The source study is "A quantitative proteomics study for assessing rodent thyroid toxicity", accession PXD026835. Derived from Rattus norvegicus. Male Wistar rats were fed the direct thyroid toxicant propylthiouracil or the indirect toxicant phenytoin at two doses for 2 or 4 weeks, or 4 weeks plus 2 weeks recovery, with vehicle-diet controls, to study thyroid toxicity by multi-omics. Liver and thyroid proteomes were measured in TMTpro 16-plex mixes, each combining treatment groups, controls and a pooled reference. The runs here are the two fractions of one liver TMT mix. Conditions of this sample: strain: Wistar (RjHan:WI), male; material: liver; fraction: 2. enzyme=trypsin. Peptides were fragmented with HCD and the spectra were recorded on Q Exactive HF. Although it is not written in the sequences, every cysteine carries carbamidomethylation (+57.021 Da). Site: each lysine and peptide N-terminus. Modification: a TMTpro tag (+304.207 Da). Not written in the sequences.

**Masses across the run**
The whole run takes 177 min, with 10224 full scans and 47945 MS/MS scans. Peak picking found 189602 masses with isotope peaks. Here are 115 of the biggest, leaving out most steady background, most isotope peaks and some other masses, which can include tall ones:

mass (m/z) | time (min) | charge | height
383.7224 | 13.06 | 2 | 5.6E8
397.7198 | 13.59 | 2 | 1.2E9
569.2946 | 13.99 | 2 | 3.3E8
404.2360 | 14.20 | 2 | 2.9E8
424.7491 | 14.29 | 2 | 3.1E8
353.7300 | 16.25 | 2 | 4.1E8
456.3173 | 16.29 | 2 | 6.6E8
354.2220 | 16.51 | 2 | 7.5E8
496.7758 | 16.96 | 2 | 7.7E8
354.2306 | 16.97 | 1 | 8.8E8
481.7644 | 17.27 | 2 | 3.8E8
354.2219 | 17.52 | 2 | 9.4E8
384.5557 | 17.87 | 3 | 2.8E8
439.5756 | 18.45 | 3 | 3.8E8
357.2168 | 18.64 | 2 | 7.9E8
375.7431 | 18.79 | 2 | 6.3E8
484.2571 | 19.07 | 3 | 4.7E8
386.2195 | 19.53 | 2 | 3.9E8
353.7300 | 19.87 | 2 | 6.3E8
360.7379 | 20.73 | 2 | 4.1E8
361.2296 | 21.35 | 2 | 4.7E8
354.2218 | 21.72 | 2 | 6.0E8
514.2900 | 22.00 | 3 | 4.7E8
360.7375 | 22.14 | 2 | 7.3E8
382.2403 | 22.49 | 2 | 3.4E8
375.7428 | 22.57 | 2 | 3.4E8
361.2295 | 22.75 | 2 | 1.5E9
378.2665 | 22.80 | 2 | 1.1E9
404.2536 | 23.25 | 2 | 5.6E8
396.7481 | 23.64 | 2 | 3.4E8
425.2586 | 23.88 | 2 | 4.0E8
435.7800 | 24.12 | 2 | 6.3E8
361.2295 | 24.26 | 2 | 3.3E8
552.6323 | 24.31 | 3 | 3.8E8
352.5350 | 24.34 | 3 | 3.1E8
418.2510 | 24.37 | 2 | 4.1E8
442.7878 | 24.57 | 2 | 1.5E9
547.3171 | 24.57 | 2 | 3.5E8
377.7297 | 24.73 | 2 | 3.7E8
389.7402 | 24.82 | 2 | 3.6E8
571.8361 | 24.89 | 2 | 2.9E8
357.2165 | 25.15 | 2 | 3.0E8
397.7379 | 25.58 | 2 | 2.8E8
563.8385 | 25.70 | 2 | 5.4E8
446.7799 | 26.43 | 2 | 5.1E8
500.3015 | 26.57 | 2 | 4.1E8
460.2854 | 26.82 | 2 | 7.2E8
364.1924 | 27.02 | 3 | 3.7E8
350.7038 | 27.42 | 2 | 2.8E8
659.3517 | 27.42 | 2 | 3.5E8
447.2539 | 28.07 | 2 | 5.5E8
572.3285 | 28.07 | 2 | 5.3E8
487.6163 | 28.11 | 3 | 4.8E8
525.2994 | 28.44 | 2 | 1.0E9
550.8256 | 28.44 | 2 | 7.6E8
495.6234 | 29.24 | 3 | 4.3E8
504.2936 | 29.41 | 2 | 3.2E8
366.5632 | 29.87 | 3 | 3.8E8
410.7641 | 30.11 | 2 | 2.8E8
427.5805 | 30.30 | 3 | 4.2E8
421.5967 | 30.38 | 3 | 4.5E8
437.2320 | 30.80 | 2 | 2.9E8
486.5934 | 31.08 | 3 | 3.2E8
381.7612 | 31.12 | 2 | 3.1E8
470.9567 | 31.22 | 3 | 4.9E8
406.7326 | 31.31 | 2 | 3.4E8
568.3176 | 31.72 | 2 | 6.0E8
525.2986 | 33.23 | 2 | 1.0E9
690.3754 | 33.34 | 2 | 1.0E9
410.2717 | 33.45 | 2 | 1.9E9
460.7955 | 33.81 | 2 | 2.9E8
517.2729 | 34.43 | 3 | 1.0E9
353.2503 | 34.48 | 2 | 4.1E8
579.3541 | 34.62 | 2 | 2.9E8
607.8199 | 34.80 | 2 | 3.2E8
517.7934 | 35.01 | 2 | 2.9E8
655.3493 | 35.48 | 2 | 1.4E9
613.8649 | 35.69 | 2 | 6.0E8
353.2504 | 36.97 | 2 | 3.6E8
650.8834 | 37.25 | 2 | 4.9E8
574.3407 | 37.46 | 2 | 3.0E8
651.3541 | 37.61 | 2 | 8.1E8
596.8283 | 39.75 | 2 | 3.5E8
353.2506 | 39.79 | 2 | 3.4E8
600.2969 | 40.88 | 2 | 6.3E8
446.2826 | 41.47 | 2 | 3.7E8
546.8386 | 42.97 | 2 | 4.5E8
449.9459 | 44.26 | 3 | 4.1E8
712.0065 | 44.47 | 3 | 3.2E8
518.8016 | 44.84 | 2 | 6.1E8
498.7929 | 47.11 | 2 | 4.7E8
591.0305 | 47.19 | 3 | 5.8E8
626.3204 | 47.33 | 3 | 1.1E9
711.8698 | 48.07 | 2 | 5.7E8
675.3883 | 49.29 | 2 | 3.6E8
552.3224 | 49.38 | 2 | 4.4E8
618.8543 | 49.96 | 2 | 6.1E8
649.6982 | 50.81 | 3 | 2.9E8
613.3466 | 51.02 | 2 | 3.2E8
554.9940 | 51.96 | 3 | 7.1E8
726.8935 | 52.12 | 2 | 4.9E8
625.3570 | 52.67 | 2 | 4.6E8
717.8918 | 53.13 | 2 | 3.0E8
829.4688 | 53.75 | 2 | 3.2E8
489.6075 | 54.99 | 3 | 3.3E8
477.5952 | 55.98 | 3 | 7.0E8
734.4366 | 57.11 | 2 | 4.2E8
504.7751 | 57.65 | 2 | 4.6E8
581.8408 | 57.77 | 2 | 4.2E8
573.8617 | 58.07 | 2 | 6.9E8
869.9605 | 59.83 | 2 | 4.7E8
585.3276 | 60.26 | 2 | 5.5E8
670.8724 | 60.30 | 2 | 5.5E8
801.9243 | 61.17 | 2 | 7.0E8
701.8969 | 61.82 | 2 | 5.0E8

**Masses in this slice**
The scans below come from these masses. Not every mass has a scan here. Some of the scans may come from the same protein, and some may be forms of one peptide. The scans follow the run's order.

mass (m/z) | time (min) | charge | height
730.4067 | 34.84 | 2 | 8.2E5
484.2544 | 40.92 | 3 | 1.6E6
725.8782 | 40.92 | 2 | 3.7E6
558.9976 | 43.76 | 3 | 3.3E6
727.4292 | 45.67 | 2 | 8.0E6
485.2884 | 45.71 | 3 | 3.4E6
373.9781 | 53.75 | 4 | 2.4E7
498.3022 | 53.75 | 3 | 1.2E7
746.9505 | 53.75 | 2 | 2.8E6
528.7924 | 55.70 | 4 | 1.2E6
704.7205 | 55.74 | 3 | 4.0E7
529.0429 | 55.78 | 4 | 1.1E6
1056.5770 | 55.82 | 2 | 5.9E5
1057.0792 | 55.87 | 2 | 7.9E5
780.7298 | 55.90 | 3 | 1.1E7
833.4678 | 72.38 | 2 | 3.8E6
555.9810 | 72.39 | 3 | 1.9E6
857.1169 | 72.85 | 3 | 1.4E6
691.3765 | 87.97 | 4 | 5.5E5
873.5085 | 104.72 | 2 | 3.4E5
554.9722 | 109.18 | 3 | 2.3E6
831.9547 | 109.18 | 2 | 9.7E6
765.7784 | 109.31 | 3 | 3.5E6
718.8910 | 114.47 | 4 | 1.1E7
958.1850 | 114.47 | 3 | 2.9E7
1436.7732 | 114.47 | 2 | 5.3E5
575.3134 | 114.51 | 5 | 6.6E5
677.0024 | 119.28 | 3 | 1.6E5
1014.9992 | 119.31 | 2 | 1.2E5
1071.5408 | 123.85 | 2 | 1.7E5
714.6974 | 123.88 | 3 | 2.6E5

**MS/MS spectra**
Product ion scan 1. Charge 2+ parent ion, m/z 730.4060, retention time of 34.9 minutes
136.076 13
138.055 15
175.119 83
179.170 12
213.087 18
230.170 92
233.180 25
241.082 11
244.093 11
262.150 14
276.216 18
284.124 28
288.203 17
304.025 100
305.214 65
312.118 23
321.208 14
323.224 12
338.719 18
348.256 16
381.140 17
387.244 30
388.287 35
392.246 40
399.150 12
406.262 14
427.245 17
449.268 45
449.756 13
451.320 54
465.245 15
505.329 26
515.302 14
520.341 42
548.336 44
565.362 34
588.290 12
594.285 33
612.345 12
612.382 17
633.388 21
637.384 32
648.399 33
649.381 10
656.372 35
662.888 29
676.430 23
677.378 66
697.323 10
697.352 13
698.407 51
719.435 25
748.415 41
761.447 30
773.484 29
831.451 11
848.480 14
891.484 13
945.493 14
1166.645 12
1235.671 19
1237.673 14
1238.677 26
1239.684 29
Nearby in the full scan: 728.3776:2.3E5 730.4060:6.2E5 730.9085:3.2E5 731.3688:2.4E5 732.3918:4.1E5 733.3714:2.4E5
Candidate sequences:
* SGVEAM[Oxidation]NK: 99%
Fragment ions: 305.21 is tag ion | 392.25 is b1 | 449.27 is b2 | 451.32 is y1 | 520.34 is a3 | 548.34 is b3 | 565.36 is y2 | 648.40 is y3-CH4SO | 649.38 is a4 | 677.38 is b4 | 698.41 is parent-CH4SO++ | 719.44 is y4-CH4SO | 748.42 is b5 | 831.45 is b6-CH4SO | 848.48 is y5-CH4SO | 945.49 is b7-CH4SO

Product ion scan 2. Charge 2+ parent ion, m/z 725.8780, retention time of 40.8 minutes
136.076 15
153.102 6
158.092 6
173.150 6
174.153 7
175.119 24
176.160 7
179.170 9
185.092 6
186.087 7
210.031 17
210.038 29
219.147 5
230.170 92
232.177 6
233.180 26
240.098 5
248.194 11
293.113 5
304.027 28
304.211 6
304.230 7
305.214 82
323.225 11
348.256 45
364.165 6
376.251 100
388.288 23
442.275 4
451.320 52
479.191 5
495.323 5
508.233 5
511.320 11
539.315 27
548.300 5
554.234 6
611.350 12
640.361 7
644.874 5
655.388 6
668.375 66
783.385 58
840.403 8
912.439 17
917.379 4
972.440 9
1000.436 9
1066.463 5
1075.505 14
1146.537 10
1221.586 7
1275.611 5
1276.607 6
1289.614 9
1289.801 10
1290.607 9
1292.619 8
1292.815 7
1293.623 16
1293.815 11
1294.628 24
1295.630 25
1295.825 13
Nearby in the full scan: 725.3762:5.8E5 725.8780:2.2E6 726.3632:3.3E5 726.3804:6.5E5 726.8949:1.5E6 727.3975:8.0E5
Candidate sequences:
* AYEDGCK: 98%
Fragment ions: 136.08 is imm(Y) | 293.11 is int YE | 305.21 is tag ion | 348.26 is a1 | 376.25 is b1 | 451.32 is y1 | 511.32 is a2 | 539.32 is b2 | 611.35 is y2 | 640.36 is a3 | 668.38 is y3 | 783.39 is b4 | 840.40 is b5 | 912.44 is y5 | 972.44 is a6 | 1000.44 is b6 | 1075.51 is y6

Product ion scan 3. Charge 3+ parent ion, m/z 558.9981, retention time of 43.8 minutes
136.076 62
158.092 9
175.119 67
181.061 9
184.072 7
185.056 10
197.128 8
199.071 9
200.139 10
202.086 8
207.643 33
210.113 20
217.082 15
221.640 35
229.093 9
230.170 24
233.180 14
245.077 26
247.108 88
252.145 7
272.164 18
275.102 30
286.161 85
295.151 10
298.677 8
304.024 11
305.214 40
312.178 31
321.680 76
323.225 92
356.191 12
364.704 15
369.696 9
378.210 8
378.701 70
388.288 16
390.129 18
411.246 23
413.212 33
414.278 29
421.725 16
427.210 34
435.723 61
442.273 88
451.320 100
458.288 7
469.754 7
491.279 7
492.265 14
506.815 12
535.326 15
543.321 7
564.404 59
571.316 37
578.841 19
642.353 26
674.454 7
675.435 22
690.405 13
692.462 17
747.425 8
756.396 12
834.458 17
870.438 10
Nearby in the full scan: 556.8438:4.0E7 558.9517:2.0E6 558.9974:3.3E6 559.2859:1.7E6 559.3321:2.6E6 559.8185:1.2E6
Candidate sequences:
* HEANNLQLK: 99%
Fragment ions: 221.64 is b1++ | 229.09 is int NN | 286.16 is b2++ | 305.21 is tag ion | 321.68 is b3++ | 356.19 is int NLQ | 369.70 is b4-H2O++ | 378.70 is b4++ | 413.21 is int ANNL | 414.28 is a1 | 427.21 is b5-NH3++ | 435.72 is b5++ | 442.27 is b1 | 451.32 is y1 | 492.27 is b6++ | 543.32 is a2 | 564.40 is y2 | 571.32 is b2 | 642.35 is b3 | 674.45 is y3-H2O | 675.44 is y3-NH3 | 692.46 is y3 | 756.40 is b4 | 870.44 is b5

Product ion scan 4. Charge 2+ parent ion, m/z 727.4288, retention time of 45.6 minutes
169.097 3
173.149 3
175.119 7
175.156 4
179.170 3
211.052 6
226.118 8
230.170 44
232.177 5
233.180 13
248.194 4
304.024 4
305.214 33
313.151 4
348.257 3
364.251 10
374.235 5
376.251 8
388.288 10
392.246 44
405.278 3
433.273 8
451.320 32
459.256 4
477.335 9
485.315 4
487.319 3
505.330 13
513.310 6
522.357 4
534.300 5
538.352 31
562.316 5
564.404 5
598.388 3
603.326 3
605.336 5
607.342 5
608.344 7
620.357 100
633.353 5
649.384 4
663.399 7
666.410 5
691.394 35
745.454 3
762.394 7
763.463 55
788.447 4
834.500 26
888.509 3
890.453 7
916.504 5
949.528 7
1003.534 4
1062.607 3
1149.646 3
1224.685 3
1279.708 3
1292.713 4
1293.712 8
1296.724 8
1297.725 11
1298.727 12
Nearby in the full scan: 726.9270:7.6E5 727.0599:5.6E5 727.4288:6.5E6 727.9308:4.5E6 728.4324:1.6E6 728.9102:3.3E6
Candidate sequences:
* SIDAPQSK: 99%
Fragment ions: 169.10 is int AP | 226.12 is int PQ | 305.21 is tag ion | 313.15 is int PQS | 364.25 is a1 | 392.25 is b1 | 451.32 is y1 | 477.34 is a2 | 487.32 is b2-H2O | 505.33 is b2 | 538.35 is y2 | 620.36 is b3 | 649.38 is y3-NH3 | 663.40 is a4 | 666.41 is y3 | 691.39 is b4 | 745.45 is y4-H2O | 763.46 is y4 | 788.45 is b5 | 834.50 is y5 | 888.51 is a6 | 916.50 is b6 | 949.53 is y6 | 1003.53 is b7 | 1062.61 is y7

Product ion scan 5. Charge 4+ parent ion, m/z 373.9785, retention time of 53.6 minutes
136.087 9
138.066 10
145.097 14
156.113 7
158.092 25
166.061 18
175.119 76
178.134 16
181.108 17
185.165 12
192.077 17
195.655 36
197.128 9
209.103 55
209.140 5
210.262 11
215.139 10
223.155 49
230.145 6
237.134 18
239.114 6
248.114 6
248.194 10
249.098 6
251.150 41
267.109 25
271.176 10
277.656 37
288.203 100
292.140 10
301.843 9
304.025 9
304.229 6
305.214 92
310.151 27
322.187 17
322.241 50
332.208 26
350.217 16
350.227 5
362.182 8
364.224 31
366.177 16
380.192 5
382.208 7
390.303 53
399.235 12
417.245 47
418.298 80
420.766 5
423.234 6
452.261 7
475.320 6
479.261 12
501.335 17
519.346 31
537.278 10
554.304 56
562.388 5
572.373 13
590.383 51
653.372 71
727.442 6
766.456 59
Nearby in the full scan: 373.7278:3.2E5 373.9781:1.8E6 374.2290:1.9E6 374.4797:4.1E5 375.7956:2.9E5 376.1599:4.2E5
Candidate sequences:
* ITAHLVHELR: 99%
Fragment ions: 158.09 is y1-NH3 | 175.12 is y1 | 181.11 is int AH-CO | 209.10 is int AH | 209.14 is int VH-CO | 223.16 is int HL-CO | 237.13 is int VH | 239.11 is int HE-CO | 249.10 is int HE-H2O | 251.15 is int HL | 267.11 is int HE | 271.18 is y2-NH3 | 277.66 is y4++ | 288.20 is y2 | 292.14 is int TAH-H2O | 301.84 is y7+++ | 305.21 is tag ion | 310.15 is int TAH | 322.19 is int AHL | 350.22 is int HLV | 362.18 is int HEL-H2O | 364.22 is b4++ | 366.18 is int VHE | 380.19 is int HEL | 390.30 is a1 | 399.24 is y3-H2O | 417.25 is y3 | 418.30 is b1 | 420.77 is b5++ | 423.23 is int TAHL | 452.26 is y7++ | 479.26 is int LVHE | 501.34 is b2-H2O | 519.35 is b2 | 537.28 is y4-NH3 | 554.30 is y4 | 562.39 is a3 | 572.37 is b3-H2O | 590.38 is b3 | 653.37 is y5 | 727.44 is b4 | 766.46 is y6

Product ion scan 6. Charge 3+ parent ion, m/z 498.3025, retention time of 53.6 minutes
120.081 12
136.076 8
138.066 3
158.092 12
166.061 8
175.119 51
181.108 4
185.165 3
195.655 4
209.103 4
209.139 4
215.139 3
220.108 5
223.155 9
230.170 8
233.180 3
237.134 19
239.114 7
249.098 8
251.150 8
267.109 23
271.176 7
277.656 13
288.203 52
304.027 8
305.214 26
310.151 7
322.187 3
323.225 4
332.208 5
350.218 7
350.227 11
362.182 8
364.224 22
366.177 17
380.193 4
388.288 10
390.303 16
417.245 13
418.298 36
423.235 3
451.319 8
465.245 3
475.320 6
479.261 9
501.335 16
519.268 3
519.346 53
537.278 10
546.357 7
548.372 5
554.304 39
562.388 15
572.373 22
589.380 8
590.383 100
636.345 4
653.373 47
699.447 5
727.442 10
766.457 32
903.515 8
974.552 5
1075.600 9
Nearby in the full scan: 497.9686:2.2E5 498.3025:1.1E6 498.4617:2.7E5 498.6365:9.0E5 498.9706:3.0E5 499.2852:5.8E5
The same neutral mass as scan 5, in a different charge state and at about the same time. Shared peaks include scan 5's b4++, y1, y2, y3, y4, y4++, y5 and y6.
Candidate sequences:
* ITAHLVHELR: 99%
Fragment ions: 158.09 is y1-NH3 | 175.12 is y1 | 181.11 is int AH-CO | 209.10 is int AH | 209.14 is int VH-CO | 223.16 is int HL-CO | 237.13 is int VH | 239.11 is int HE-CO | 249.10 is int HE-H2O | 251.15 is int HL | 267.11 is int HE | 271.18 is y2-NH3 | 277.66 is y4++ | 288.20 is y2 | 305.21 is tag ion | 310.15 is int TAH | 322.19 is int AHL | 350.22 is int HLV | 362.18 is int HEL-H2O | 364.22 is b4++ | 366.18 is int VHE | 380.19 is int HEL | 390.30 is a1 | 417.25 is y3 | 418.30 is b1 | 423.24 is int TAHL | 479.26 is int LVHE | 501.34 is b2-H2O | 519.35 is b2 | 537.28 is y4-NH3 | 554.30 is y4 | 562.39 is a3 | 572.37 is b3-H2O | 590.38 is b3 | 636.35 is y5-NH3 | 653.37 is y5 | 699.45 is a4 | 727.44 is b4 | 766.46 is y6 | 903.52 is y7 | 974.55 is y8 | 1075.60 is y9

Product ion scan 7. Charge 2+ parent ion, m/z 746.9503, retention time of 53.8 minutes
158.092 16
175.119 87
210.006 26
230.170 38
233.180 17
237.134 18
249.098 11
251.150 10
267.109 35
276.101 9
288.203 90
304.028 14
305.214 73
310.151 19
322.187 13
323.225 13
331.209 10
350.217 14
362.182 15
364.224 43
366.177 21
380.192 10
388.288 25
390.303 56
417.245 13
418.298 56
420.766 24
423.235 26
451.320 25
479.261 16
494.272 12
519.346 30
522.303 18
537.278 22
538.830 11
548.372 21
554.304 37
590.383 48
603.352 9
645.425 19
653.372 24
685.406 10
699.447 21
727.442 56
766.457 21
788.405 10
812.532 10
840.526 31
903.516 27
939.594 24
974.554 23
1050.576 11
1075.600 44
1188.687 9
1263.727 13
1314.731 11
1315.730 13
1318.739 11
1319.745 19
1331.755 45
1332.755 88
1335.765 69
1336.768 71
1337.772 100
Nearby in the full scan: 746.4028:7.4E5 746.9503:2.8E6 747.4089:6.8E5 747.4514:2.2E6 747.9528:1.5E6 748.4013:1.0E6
The same neutral mass as scan 6, at another charge and at about the same time. The peaks in common include that scan's y2, y3, y4, y5, y6, y7, y8 and y9.
Candidate sequences:
* ITAHLVHELR: 99%
Fragment ions: 158.09 is y1-NH3 | 175.12 is y1 | 237.13 is int VH | 249.10 is int HE-H2O | 251.15 is int HL | 267.11 is int HE | 288.20 is y2 | 305.21 is tag ion | 310.15 is int TAH | 322.19 is int AHL | 350.22 is int HLV | 362.18 is int HEL-H2O | 366.18 is int VHE | 380.19 is int HEL | 390.30 is a1 | 417.25 is y3 | 418.30 is b1 | 420.77 is b5++ | 423.24 is int TAHL | 479.26 is y8-NH3++ | 519.35 is b2 | 537.28 is y4-NH3 | 538.83 is b7++ | 554.30 is y4 | 590.38 is b3 | 603.35 is b8++ | 653.37 is y5 | 699.45 is a4 | 727.44 is b4 | 766.46 is y6 | 812.53 is a5 | 840.53 is b5 | 903.52 is y7 | 939.59 is b6 | 974.55 is y8 | 1075.60 is y9

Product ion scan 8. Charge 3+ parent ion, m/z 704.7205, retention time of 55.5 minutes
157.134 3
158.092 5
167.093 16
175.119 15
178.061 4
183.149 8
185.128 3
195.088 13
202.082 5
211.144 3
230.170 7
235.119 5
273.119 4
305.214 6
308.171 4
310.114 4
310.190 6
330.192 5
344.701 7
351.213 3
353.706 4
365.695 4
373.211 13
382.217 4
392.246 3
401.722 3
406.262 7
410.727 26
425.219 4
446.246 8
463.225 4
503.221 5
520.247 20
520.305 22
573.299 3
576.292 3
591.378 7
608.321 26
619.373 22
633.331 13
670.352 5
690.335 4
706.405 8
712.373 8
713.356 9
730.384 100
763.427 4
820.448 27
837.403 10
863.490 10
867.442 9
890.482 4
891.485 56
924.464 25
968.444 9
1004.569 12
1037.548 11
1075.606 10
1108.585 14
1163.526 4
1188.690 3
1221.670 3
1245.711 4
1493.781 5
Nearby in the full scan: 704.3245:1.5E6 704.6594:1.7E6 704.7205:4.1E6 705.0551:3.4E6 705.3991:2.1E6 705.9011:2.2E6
Candidate sequences:
* TNVSGGAIALGHPLGGSGSR: 99%
Fragment ions: 157.13 is int AI-CO | 158.09 is y1-NH3 | 167.09 is int GH-CO | 175.12 is y1 | 183.15 is int PL-CO | 185.13 is int AI | 195.09 is int GH | 202.08 is int SGG | 211.14 is int PL | 235.12 is int HP | 273.12 is int SGGA | 305.21 is tag ion | 308.17 is int LGH | 365.70 is y8++ | 406.26 is b1 | 425.22 is y9-H2O++ | 463.23 is y5 | 503.22 is y6-NH3 | 520.25 is y6 | 520.31 is b2 | 591.38 is a3 | 619.37 is b3 | 633.33 is y7 | 706.41 is b4 | 712.37 is y8-H2O | 713.36 is y8-NH3 | 730.38 is y8 | 763.43 is b5 | 820.45 is b6 | 863.49 is a7 | 867.44 is y9 | 891.49 is b7 | 924.46 is y10 | 1004.57 is b8 | 1037.55 is y11 | 1075.61 is b9 | 1108.59 is y12 | 1188.69 is b10 | 1221.67 is y13 | 1245.71 is b11 | 1493.78 is y17

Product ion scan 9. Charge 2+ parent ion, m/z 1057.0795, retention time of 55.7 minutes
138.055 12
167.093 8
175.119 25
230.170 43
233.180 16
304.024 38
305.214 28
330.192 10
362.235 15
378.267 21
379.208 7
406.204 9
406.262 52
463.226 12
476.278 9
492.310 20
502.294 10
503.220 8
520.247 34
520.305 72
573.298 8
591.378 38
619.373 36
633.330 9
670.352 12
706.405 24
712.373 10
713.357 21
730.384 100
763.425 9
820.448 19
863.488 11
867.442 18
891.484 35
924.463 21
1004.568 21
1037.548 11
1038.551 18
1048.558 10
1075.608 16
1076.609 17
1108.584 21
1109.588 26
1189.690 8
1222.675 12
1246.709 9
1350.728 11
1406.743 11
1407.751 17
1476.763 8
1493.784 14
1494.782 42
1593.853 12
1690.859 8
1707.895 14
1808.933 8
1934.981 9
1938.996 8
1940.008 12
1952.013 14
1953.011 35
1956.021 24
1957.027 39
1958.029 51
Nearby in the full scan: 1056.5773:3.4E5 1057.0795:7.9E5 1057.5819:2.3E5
Candidate sequences:
* TNVSGGAIALGHPLGGSGSR picked at isotope +1: 99%
Fragment ions: 175.12 is y1 | 305.21 is tag ion | 378.27 is a1 | 379.21 is int ALGH | 406.20 is y4 | 406.26 is b1 | 463.23 is y5 | 492.31 is a2 | 502.29 is b2-H2O | 503.22 is y6-NH3 | 520.25 is y6 | 520.31 is b2 | 591.38 is a3 | 619.37 is b3 | 633.33 is y7 | 706.41 is b4 | 712.37 is y8-H2O | 713.36 is y8-NH3 | 730.38 is y8 | 763.43 is b5 | 820.45 is b6 | 863.49 is a7 | 867.44 is y9 | 891.48 is b7 | 924.46 is y10 | 1004.57 is b8 | 1037.55 is y11 | 1038.55 is y11 13C | 1075.61 is b9 | 1076.61 is b9 13C | 1108.58 is y12 | 1109.59 is y12 13C | 1406.74 is y16 | 1407.75 is y16 13C | 1476.76 is y17-NH3 | 1493.78 is y17 | 1494.78 is y17 13C

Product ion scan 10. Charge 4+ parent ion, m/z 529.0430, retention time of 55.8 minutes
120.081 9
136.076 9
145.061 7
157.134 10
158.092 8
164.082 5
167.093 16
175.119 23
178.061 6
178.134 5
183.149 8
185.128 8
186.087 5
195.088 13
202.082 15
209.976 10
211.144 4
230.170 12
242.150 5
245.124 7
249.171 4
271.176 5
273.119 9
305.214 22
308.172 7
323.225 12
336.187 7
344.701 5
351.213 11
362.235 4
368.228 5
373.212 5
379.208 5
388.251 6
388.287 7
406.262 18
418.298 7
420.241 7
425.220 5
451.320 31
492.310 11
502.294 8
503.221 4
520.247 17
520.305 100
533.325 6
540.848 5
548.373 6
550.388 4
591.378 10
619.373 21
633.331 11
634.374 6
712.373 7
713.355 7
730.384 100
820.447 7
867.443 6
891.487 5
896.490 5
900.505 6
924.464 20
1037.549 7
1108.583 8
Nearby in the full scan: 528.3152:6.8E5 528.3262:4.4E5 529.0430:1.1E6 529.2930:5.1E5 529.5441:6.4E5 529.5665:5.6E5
Candidate sequences:
* TNVSGGAIALGHPLGGSGSR picked at isotope +1: 99%
Fragment ions: 145.06 is int SG | 157.13 is int AI-CO | 158.09 is y1-NH3 | 167.09 is int GH-CO | 175.12 is y1 | 183.15 is int PL-CO | 185.13 is int AI | 186.09 is int GGA | 195.09 is int GH | 202.08 is int SGG | 211.14 is int PL | 242.15 is int GAI | 245.12 is y2-NH3 | 273.12 is int SGGA | 305.21 is tag ion | 308.17 is int LGH | 379.21 is int ALGH | 406.26 is b1 | 425.22 is y9-H2O++ | 492.31 is a2 | 502.29 is b2-H2O | 503.22 is y6-NH3 | 520.25 is y6 | 520.31 is b2 | 591.38 is a3 | 619.37 is b3 | 633.33 is y7 | 712.37 is y8-H2O | 713.36 is y8-NH3 | 730.38 is y8 | 820.45 is b6 | 867.44 is y9 | 891.49 is b7 | 924.46 is y10 | 1037.55 is y11 | 1108.58 is y12

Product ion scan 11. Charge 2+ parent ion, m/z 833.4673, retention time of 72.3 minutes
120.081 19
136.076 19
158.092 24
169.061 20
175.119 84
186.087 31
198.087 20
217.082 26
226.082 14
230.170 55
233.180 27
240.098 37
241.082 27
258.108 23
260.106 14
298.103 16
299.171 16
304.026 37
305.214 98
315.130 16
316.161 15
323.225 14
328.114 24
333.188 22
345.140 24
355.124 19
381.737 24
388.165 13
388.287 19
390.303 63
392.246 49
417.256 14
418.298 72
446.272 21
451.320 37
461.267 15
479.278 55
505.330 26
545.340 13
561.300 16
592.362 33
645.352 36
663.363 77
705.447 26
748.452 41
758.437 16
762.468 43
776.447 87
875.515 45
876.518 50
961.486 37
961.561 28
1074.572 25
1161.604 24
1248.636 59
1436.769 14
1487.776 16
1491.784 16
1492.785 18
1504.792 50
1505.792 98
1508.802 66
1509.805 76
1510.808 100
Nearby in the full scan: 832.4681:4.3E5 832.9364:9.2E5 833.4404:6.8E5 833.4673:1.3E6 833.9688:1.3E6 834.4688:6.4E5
Candidate sequences:
* LSSLGAQCVIASR: 99%
Fragment ions: 158.09 is y1-NH3 | 175.12 is y1 | 305.21 is tag ion | 316.16 is y3-NH3 | 333.19 is y3 | 388.17 is int QCV | 390.30 is a1 | 418.30 is b1 | 446.27 is y4 | 505.33 is b2 | 545.34 is y5 | 592.36 is b3 | 705.45 is b4 | 762.47 is b5 | 961.49 is y9 | 961.56 is b7 | 1074.57 is y10 | 1161.60 is y11 | 1248.64 is y12

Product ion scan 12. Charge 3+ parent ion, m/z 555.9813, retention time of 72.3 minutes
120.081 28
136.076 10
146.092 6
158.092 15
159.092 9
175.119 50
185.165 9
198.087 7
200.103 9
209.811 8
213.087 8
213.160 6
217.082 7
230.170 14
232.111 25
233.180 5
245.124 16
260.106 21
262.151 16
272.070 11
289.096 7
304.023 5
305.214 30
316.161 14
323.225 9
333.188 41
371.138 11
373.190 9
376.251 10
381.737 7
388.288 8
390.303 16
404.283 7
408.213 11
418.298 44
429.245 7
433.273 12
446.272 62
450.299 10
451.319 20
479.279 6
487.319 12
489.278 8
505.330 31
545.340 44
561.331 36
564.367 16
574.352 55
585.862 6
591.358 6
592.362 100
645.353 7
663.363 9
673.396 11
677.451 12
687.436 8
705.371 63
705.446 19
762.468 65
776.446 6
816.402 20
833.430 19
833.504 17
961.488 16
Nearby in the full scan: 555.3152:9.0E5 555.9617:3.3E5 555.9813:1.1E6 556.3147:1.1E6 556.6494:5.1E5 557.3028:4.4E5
Same neutral mass as scan 11, at another charge and at about the same time. Shared peaks include that scan's b3, b4, b5, y1, y3, y4, y5 and y9.
Candidate sequences:
* LSSLGAQCVIASR: 99%
Fragment ions: 158.09 is y1-NH3 | 175.12 is y1 | 185.17 is int VI-CO | 200.10 is int AQ | 213.16 is int VI | 232.11 is int CV-CO | 245.12 is y2-NH3 | 260.11 is int CV | 262.15 is y2 | 289.10 is int QC | 305.21 is tag ion | 316.16 is y3-NH3 | 333.19 is y3 | 373.19 is int CVI | 390.30 is a1 | 408.21 is y7-H2O++ | 418.30 is b1 | 429.25 is y4-NH3 | 446.27 is y4 | 487.32 is b2-H2O | 505.33 is b2 | 545.34 is y5 | 564.37 is a3 | 574.35 is b3-H2O | 592.36 is b3 | 677.45 is a4 | 687.44 is b4-H2O | 705.37 is y6 | 705.45 is b4 | 762.47 is b5 | 816.40 is y7-NH3 | 833.43 is y7 | 833.50 is b6 | 961.49 is y9

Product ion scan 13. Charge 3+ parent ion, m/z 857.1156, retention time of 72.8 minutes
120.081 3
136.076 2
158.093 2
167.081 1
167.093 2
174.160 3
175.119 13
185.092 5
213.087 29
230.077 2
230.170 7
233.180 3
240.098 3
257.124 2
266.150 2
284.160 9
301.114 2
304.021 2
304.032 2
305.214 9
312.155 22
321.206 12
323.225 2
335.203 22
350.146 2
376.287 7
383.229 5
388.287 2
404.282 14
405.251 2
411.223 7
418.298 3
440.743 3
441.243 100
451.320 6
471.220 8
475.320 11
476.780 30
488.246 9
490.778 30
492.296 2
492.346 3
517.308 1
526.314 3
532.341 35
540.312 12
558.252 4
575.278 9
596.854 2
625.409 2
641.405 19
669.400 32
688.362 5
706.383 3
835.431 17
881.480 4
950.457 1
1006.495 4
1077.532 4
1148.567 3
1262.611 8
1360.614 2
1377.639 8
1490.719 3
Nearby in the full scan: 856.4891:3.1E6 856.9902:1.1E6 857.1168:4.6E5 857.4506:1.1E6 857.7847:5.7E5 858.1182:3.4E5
Candidate sequences:
* VAGHPDVVIN[Deamidated]NAAGNFISPSER: 95%
Fragment ions: 120.08 is imm(F) | 158.09 is y1-NH3 | 167.08 is int SP-H2O | 175.12 is y1 | 185.09 is int SP | 213.09 is int PD | 230.08 is int N[Deamidated]N | 257.12 is int NAA | 301.11 is int N[Deamidated]NA | 305.21 is tag ion | 312.16 is int PDV | 335.20 is b4++ | 350.15 is int HPD | 376.29 is a1 | 404.28 is b1 | 411.22 is int PDVV | 441.24 is b6++ | 471.22 is y4-NH3 | 475.32 is b2 | 488.25 is y4 | 490.78 is b7++ | 532.34 is b3 | 540.31 is b8++ | 558.25 is y5-NH3 | 575.28 is y5 | 596.85 is b9++ | 641.41 is a4 | 669.40 is b4 | 688.36 is y6 | 835.43 is y7 | 881.48 is b6 | 1006.50 is y9 | 1077.53 is y10 | 1148.57 is y11 | 1262.61 is y12 | 1360.61 is y13-NH3 | 1377.64 is y13 | 1490.72 is y14

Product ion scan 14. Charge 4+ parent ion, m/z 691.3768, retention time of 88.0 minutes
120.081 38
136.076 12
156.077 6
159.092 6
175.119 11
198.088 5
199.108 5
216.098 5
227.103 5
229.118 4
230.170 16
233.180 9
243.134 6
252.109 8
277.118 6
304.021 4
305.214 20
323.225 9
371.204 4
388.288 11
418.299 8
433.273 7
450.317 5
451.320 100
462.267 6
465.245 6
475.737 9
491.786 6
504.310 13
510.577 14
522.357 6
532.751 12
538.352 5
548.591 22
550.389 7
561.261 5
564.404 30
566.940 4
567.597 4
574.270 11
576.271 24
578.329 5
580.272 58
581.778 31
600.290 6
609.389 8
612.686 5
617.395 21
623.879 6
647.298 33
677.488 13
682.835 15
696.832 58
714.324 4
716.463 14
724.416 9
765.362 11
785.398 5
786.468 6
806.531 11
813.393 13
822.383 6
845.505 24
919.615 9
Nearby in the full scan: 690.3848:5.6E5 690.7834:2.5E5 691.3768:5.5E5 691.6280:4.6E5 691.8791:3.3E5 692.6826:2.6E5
Candidate sequences:
* CDVRDPDMVHNTVLELIK: 99%
Fragment ions: 198.09 is int NT-H2O | 216.10 is int NT | 243.13 is int LE | 252.11 is int HN | 305.21 is tag ion | 371.20 is int DVR | 451.32 is y1 | 465.25 is b1 | 475.74 is b5++ | 510.58 is b10+++ | 548.59 is b11+++ | 564.40 is y2 | 580.27 is b2 | 581.78 is b7++ | 617.40 is y8++ | 647.30 is b8++ | 677.49 is y3 | 696.83 is b9++ | 765.36 is b10++ | 806.53 is y4 | 822.38 is b11++ | 919.62 is y5

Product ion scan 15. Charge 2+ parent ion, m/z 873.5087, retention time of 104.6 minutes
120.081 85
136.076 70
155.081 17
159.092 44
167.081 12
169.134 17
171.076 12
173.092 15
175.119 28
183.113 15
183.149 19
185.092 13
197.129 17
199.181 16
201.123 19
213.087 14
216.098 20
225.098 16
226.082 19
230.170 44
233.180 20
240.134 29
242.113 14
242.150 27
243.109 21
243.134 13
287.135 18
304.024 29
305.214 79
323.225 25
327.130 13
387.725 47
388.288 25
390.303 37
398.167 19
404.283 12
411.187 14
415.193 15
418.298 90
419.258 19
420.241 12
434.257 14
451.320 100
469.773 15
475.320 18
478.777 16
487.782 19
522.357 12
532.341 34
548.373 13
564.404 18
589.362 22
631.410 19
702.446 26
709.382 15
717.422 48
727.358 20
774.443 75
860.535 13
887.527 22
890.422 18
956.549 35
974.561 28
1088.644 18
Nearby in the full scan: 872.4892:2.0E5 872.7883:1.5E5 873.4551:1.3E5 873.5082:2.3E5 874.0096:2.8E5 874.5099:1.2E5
Candidate sequences:
* IGGGQGISLIIQNTA: 99%
Fragment ions: 173.09 is y2-H2O | 243.11 is int GGQ | 287.14 is y3-H2O | 305.21 is tag ion | 390.30 is a1 | 415.19 is y4-H2O | 418.30 is b1 | 475.32 is b2 | 532.34 is b3 | 589.36 is b4 | 717.42 is b5 | 774.44 is b6 | 887.53 is b7 | 956.55 is b8-H2O | 974.56 is b8

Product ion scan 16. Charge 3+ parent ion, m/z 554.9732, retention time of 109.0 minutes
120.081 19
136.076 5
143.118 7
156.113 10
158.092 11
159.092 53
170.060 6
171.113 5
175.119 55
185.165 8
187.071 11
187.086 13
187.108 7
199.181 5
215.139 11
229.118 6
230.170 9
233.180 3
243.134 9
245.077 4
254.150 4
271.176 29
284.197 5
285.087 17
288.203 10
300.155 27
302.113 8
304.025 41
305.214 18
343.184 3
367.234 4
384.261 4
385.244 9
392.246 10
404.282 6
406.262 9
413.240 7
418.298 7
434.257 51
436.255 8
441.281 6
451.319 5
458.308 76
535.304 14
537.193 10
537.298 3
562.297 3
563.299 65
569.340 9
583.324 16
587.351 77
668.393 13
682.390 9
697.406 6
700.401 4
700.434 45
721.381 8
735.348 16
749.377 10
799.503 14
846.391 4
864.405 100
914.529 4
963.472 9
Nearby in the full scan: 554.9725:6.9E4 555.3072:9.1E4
Candidate sequences:
* EEWDVIEGLIR: 99%
Fragment ions: 143.12 is int GL-CO | 158.09 is y1-NH3 | 159.09 is imm(W) | 171.11 is int GL | 175.12 is y1 | 187.07 is int EG | 215.14 is int IE-CO | 243.13 is int IE | 271.18 is y2-NH3 | 284.20 is int GLI | 288.20 is y2 | 300.16 is int IEG | 302.11 is int WD | 305.21 is tag ion | 384.26 is y3-NH3 | 406.26 is a1 | 413.24 is int IEGL | 434.26 is b1 | 441.28 is y4-NH3 | 458.31 is y4 | 535.30 is a2 | 563.30 is b2 | 569.34 is y5-H2O | 587.35 is y5 | 700.43 is y6 | 721.38 is a3 | 749.38 is b3 | 799.50 is y7 | 846.39 is b4-H2O | 864.41 is b4 | 914.53 is y8 | 963.47 is b5

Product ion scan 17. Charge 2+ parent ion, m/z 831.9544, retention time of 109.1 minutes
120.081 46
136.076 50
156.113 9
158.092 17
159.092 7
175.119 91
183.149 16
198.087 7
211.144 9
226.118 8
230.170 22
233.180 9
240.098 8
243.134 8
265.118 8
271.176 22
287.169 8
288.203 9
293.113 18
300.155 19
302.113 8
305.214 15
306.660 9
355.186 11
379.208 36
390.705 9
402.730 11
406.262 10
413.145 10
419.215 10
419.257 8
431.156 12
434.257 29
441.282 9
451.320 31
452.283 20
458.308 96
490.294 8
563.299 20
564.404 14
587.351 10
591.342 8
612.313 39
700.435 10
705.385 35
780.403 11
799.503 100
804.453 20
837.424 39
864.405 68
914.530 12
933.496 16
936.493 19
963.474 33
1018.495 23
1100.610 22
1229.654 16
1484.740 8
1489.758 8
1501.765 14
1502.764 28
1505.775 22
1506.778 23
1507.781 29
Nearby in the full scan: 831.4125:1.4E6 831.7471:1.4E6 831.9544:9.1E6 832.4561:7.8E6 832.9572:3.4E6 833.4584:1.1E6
The same neutral mass as scan 16, in a different charge state and at about the same time. Recurring here: scan 16's b5, y1, y2, y4, y5, y6, y7 and y8.
Candidate sequences:
* EEWDVIEGLIR: 99%
Fragment ions: 158.09 is y1-NH3 | 159.09 is imm(W) | 175.12 is y1 | 243.13 is int IE | 271.18 is y2-NH3 | 288.20 is y2 | 300.16 is int IEG | 302.11 is int WD | 305.21 is tag ion | 406.26 is a1 | 413.15 is int EWD-H2O | 431.16 is int EWD | 434.26 is b1 | 441.28 is y4-NH3 | 458.31 is y4 | 563.30 is b2 | 587.35 is y5 | 700.44 is y6 | 799.50 is y7 | 864.41 is b4 | 914.53 is y8 | 963.47 is b5 | 1100.61 is y9 | 1229.65 is y10
Probably co-isolated: FCPAGVYEFVPLEQGDGFR, charge 3, m/z 831.41; its peaks: 379.21 is y3 | 612.31 is b2 | 780.40 is b4 | 837.42 is b5 | 936.49 is b6 | 1018.50 is y9

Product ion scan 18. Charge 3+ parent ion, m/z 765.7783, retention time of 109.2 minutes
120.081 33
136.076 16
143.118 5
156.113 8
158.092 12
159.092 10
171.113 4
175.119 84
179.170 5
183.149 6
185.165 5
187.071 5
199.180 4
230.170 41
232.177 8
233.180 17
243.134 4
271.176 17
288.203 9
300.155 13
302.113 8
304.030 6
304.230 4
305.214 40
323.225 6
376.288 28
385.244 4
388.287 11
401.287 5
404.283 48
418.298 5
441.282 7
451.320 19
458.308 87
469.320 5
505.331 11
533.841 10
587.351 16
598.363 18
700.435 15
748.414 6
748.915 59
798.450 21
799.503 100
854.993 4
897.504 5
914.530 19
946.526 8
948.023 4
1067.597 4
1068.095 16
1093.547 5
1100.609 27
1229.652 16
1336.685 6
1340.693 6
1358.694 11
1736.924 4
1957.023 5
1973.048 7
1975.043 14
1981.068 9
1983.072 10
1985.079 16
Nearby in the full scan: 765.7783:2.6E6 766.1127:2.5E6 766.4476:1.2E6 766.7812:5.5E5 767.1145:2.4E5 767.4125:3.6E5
Against scan 16, the neutral mass is about 632.42 Da heavier. The peaks in common include that scan's y1, y2, y4, y5, y6, y7 and y8.
Candidate sequences:
* VTKEEWDVIEGLIR: 99%
Fragment ions: 143.12 is int GL-CO | 158.09 is y1-NH3 | 159.09 is imm(W) | 171.11 is int GL | 175.12 is y1 | 187.07 is int EG | 243.13 is int IE | 271.18 is y2-NH3 | 288.20 is y2 | 300.16 is int IEG | 302.11 is int WD | 305.21 is tag ion | 376.29 is a1 | 401.29 is y3 | 404.28 is b1 | 441.28 is y4-NH3 | 458.31 is y4 | 469.32 is b3++ | 505.33 is b2 | 533.84 is b4++ | 587.35 is y5 | 598.36 is b5++ | 700.44 is y6 | 748.92 is b7++ | 798.45 is b8++ | 799.50 is y7 | 854.99 is b9++ | 897.50 is y8-NH3 | 914.53 is y8 | 946.53 is y13++ | 948.02 is b11++ | 1100.61 is y9 | 1229.65 is y10 | 1340.69 is y11-H2O | 1358.69 is y11

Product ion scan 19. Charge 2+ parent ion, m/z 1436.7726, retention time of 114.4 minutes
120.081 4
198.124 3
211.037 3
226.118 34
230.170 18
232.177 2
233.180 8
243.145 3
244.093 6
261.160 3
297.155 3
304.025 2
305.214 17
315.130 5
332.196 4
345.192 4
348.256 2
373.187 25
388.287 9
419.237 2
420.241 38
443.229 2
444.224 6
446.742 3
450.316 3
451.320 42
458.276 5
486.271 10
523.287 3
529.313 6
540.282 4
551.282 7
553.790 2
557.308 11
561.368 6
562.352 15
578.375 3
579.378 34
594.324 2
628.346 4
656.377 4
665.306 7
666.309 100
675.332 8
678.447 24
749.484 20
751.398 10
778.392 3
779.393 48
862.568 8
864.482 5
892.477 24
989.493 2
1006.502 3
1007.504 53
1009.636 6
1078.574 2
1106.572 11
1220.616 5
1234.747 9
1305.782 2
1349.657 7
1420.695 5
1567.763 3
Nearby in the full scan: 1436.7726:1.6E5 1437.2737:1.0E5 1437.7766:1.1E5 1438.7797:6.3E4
Candidate sequences:
* DMDLIDVNEAFAPQFLAVQK: 99%
Fragment ions: 120.08 is imm(F) | 198.12 is int PQ-CO | 226.12 is int PQ | 244.09 is int NE | 261.16 is int FL | 297.16 is int APQ | 305.21 is tag ion | 315.13 is int NEA | 332.20 is int FLA | 373.19 is int PQF | 420.24 is b1 | 444.22 is int FAPQ | 451.32 is y1 | 486.27 is int PQFL | 523.29 is a2 | 551.28 is b2 | 557.31 is int PQFLA | 561.37 is y2-H2O | 562.35 is y2-NH3 | 579.38 is y2 | 656.38 is int PQFLAV | 666.31 is b3 | 678.45 is y3 | 749.48 is y4 | 751.40 is a4 | 779.39 is b4 | 862.57 is y5 | 864.48 is a5 | 892.48 is b5 | 989.49 is b6-H2O | 1007.50 is b6 | 1009.64 is y6 | 1078.57 is a7 | 1106.57 is b7 | 1220.62 is b8 | 1234.75 is y8 | 1305.78 is y9 | 1349.66 is b9 | 1420.70 is b10 | 1567.76 is b11

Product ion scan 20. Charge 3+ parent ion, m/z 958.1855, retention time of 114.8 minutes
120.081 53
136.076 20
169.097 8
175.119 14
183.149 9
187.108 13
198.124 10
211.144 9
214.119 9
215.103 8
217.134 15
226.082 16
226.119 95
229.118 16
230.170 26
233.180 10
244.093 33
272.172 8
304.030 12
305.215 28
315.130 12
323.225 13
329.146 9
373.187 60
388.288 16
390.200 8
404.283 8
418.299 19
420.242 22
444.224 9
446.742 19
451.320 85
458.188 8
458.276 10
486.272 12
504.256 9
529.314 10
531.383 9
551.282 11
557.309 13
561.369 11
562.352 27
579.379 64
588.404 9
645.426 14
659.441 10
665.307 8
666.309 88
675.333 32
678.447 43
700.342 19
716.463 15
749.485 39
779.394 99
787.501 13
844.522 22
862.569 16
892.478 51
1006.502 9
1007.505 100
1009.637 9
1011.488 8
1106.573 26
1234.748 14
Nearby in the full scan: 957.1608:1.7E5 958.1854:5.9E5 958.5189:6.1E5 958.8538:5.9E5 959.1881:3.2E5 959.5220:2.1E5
The same neutral mass as scan 19, at another charge and at about the same time. Recurring here: scan 19's b7, y1, y2, y3, y4, y5, y6 and y8.
Candidate sequences:
* DMDLIDVNEAFAPQFLAVQK: 99%
Fragment ions: 120.08 is imm(F) | 169.10 is int AP | 187.11 is int DV-CO | 198.12 is int PQ-CO | 214.12 is int VN | 215.10 is int DV | 226.08 is int NE-H2O | 226.12 is int PQ | 229.12 is int DL | 244.09 is int NE | 305.22 is tag ion | 315.13 is int NEA | 329.15 is int DVN | 373.19 is int PQF | 420.24 is b1 | 444.22 is int FAPQ | 451.32 is y1 | 458.19 is int DVNE | 486.27 is int PQFL | 551.28 is b2 | 557.31 is int PQFLA | 561.37 is y2-H2O | 562.35 is y2-NH3 | 579.38 is y2 | 666.31 is b3 | 678.45 is y3 | 749.49 is y4 | 779.39 is b4 | 862.57 is y5 | 892.48 is b5 | 1007.51 is b6 | 1009.64 is y6 | 1106.57 is b7 | 1234.75 is y8

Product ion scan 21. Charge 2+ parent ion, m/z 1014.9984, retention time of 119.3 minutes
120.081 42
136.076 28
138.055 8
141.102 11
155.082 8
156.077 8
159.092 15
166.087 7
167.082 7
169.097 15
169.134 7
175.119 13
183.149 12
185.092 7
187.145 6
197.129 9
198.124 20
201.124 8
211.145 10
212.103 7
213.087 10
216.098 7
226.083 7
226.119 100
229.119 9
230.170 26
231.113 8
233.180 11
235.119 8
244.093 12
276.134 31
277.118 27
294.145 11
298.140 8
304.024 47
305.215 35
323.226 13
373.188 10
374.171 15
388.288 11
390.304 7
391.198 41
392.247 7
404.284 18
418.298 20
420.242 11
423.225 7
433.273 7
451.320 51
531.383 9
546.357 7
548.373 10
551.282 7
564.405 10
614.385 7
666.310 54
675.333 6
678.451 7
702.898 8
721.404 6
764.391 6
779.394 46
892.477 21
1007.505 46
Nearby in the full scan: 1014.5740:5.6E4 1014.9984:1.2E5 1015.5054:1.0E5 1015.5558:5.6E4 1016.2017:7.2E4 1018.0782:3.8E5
Against scan 19, the neutral mass is about 843.55 Da lighter. Recurring here: that scan's b1, b2, b3, b4, b5 and b6. Shifted by that mass: scan 19's y6 to 166.09 (y1 here), y8 to 391.20 (y3 here).
Candidate sequences:
* DMDLIDVNEAFAPQF: 99%
Fragment ions: 120.08 is imm(F) | 166.09 is y1 | 276.13 is y2-H2O | 277.12 is y2-NH3 | 294.15 is y2 | 305.22 is tag ion | 373.19 is y3-H2O | 374.17 is y3-NH3 | 391.20 is y3 | 392.25 is a1 | 420.24 is b1 | 551.28 is b2 | 666.31 is b3 | 779.39 is b4 | 892.48 is b5 | 1007.51 is b6

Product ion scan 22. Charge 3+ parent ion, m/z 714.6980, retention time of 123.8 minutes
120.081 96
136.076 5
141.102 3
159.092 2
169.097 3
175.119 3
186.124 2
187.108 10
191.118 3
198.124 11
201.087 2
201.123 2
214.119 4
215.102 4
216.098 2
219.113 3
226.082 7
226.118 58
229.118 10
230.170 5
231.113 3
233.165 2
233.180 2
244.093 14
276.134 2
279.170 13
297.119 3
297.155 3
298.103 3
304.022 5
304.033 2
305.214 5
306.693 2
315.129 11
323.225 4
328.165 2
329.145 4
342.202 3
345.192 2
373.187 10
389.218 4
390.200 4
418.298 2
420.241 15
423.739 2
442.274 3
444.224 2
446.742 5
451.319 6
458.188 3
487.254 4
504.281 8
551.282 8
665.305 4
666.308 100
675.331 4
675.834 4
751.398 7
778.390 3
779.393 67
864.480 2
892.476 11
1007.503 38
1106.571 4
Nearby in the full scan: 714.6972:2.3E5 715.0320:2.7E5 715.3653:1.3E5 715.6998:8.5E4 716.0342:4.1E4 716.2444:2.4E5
Compared with scan 21, this peptide measures about 113.09 Da heavier. Recurring here: scan 21's b1, b2, b3, b4, b5 and b6. Shifted by that mass: that scan's y1 to 279.17 (y2 here), y3 to 504.28 (y4 here).
Candidate sequences:
* DMDLIDVNEAFAPQFL: 99%
Fragment ions: 120.08 is imm(F) | 141.10 is int AP-CO | 169.10 is int AP | 186.12 is int VN-CO | 187.11 is int DV-CO | 191.12 is int AF-CO | 198.12 is int PQ-CO | 201.09 is int EA | 201.12 is int DL-CO | 214.12 is int VN | 215.10 is int DV | 216.10 is int NE-CO | 219.11 is int AF | 226.08 is int NE-H2O | 226.12 is int PQ | 229.12 is int DL | 244.09 is int NE | 276.13 is int QF | 279.17 is y2 | 297.12 is int NEA-H2O | 297.16 is int APQ | 305.21 is tag ion | 315.13 is int NEA | 329.15 is int DVN | 342.20 is int DLI | 373.19 is int PQF | 389.22 is y3-H2O | 390.20 is y3-NH3 | 420.24 is b1 | 444.22 is int FAPQ | 458.19 is int DVNE | 487.25 is y4-NH3 | 504.28 is y4 | 551.28 is b2 | 666.31 is b3 | 751.40 is a4 | 779.39 is b4 | 864.48 is a5 | 892.48 is b5 | 1007.50 is b6 | 1106.57 is b7

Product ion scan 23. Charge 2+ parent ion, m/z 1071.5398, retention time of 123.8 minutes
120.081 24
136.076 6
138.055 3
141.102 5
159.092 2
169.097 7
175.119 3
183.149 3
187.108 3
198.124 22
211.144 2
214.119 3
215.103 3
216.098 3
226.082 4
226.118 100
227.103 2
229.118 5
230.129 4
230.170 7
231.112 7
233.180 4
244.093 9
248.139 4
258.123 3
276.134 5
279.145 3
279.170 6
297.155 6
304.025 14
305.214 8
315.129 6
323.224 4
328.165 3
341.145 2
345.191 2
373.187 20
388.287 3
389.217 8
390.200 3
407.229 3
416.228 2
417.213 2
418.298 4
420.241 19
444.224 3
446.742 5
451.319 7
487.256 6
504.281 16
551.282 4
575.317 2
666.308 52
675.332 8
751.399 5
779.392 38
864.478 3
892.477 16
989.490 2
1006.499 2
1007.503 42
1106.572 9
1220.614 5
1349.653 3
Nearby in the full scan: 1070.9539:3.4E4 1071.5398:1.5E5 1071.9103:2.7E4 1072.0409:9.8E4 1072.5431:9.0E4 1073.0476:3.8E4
The same neutral mass as scan 22, at another charge and at about the same time. The peaks in common include that scan's b2, b3, b4, b5, b6, b7, y2 and y4.
Candidate sequences:
* DMDLIDVNEAFAPQFL: 99%
Fragment ions: 120.08 is imm(F) | 141.10 is int AP-CO | 169.10 is int AP | 187.11 is int DV-CO | 198.12 is int PQ-CO | 214.12 is int VN | 215.10 is int DV | 216.10 is int NE-CO | 226.08 is int NE-H2O | 226.12 is int PQ | 229.12 is int DL | 244.09 is int NE | 248.14 is int QF-CO | 276.13 is int QF | 279.17 is y2 | 297.16 is int APQ | 305.21 is tag ion | 315.13 is int NEA | 373.19 is int PQF | 389.22 is y3-H2O | 390.20 is y3-NH3 | 407.23 is y3 | 420.24 is b1 | 444.22 is int FAPQ | 487.26 is y4-NH3 | 504.28 is y4 | 551.28 is b2 | 575.32 is y5 | 666.31 is b3 | 751.40 is a4 | 779.39 is b4 | 864.48 is a5 | 892.48 is b5 | 989.49 is b6-H2O | 1007.50 is b6 | 1106.57 is b7 | 1220.61 is b8 | 1349.65 is b9

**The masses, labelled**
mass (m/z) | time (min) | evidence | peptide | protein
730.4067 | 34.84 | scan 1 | SGVEAM[Oxidation]NK | Decr1
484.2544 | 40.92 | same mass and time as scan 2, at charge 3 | AYEDGCK | Stip1
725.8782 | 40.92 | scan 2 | AYEDGCK | Stip1
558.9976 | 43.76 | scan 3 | HEANNLQLK | Stip1
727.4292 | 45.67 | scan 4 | SIDAPQSK | Decr1
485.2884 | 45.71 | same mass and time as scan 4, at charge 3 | SIDAPQSK | Decr1
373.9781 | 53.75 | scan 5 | ITAHLVHELR | Acaa2
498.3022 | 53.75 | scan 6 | ITAHLVHELR | Acaa2
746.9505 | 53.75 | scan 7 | ITAHLVHELR | Acaa2
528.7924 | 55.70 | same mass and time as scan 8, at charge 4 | TNVSGGAIALGHPLGGSGSR | Acaa2
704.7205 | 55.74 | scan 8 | TNVSGGAIALGHPLGGSGSR | Acaa2
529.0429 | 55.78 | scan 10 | TNVSGGAIALGHPLGGSGSR picked at isotope +1 | Acaa2
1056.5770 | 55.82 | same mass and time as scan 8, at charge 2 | TNVSGGAIALGHPLGGSGSR | Acaa2
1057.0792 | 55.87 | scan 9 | TNVSGGAIALGHPLGGSGSR picked at isotope +1 | Acaa2
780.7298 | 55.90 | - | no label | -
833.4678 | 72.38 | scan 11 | LSSLGAQCVIASR | Decr1
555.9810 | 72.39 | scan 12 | LSSLGAQCVIASR | Decr1
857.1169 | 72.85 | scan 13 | VAGHPDVVIN[Deamidated]NAAGNFISPSER | Decr1
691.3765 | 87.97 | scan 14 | CDVRDPDMVHNTVLELIK | Decr1
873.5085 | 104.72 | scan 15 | IGGGQGISLIIQNTA | Acaa2
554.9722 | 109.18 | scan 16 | EEWDVIEGLIR | Decr1
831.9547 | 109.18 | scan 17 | EEWDVIEGLIR | Decr1
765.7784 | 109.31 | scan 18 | VTKEEWDVIEGLIR | Decr1
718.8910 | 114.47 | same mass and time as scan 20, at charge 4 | DMDLIDVNEAFAPQFLAVQK | Acaa2
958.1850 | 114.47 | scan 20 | DMDLIDVNEAFAPQFLAVQK | Acaa2
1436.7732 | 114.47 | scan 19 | DMDLIDVNEAFAPQFLAVQK | Acaa2
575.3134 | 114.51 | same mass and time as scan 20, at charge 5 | DMDLIDVNEAFAPQFLAVQK | Acaa2
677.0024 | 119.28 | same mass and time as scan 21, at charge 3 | DMDLIDVNEAFAPQF | Acaa2
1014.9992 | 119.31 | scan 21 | DMDLIDVNEAFAPQF | Acaa2
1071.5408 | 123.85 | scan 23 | DMDLIDVNEAFAPQFL | Acaa2
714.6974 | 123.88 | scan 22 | DMDLIDVNEAFAPQFL | Acaa2

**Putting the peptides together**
- Scans 1, 4, 11, 12, 13, 14, 16, 17 and 18: 7 peptides of 2,4-dienoyl-CoA reductase [(3E)-enoyl-CoA-producing], mitochondrial (Decr1, Q64591). These scans cover residues 35-42, 79-91, 116-155, 215-222 and 317-330 of its 335 residues.
- Scans 2 and 3: 2 peptides of Stress-induced-phosphoprotein 1 (Stip1, O35814). These scans cover residues 57-63 and 101-109 of its 543 residues.
- Scans 5, 6, 7, 8, 9, 10, 15, 19, 20, 21, 22 and 23: 6 peptides of 3-ketoacyl-CoA thiolase, mitochondrial (Acaa2, P13437). These scans cover residues 313-332, 341-370 and 383-397 of its 397 residues.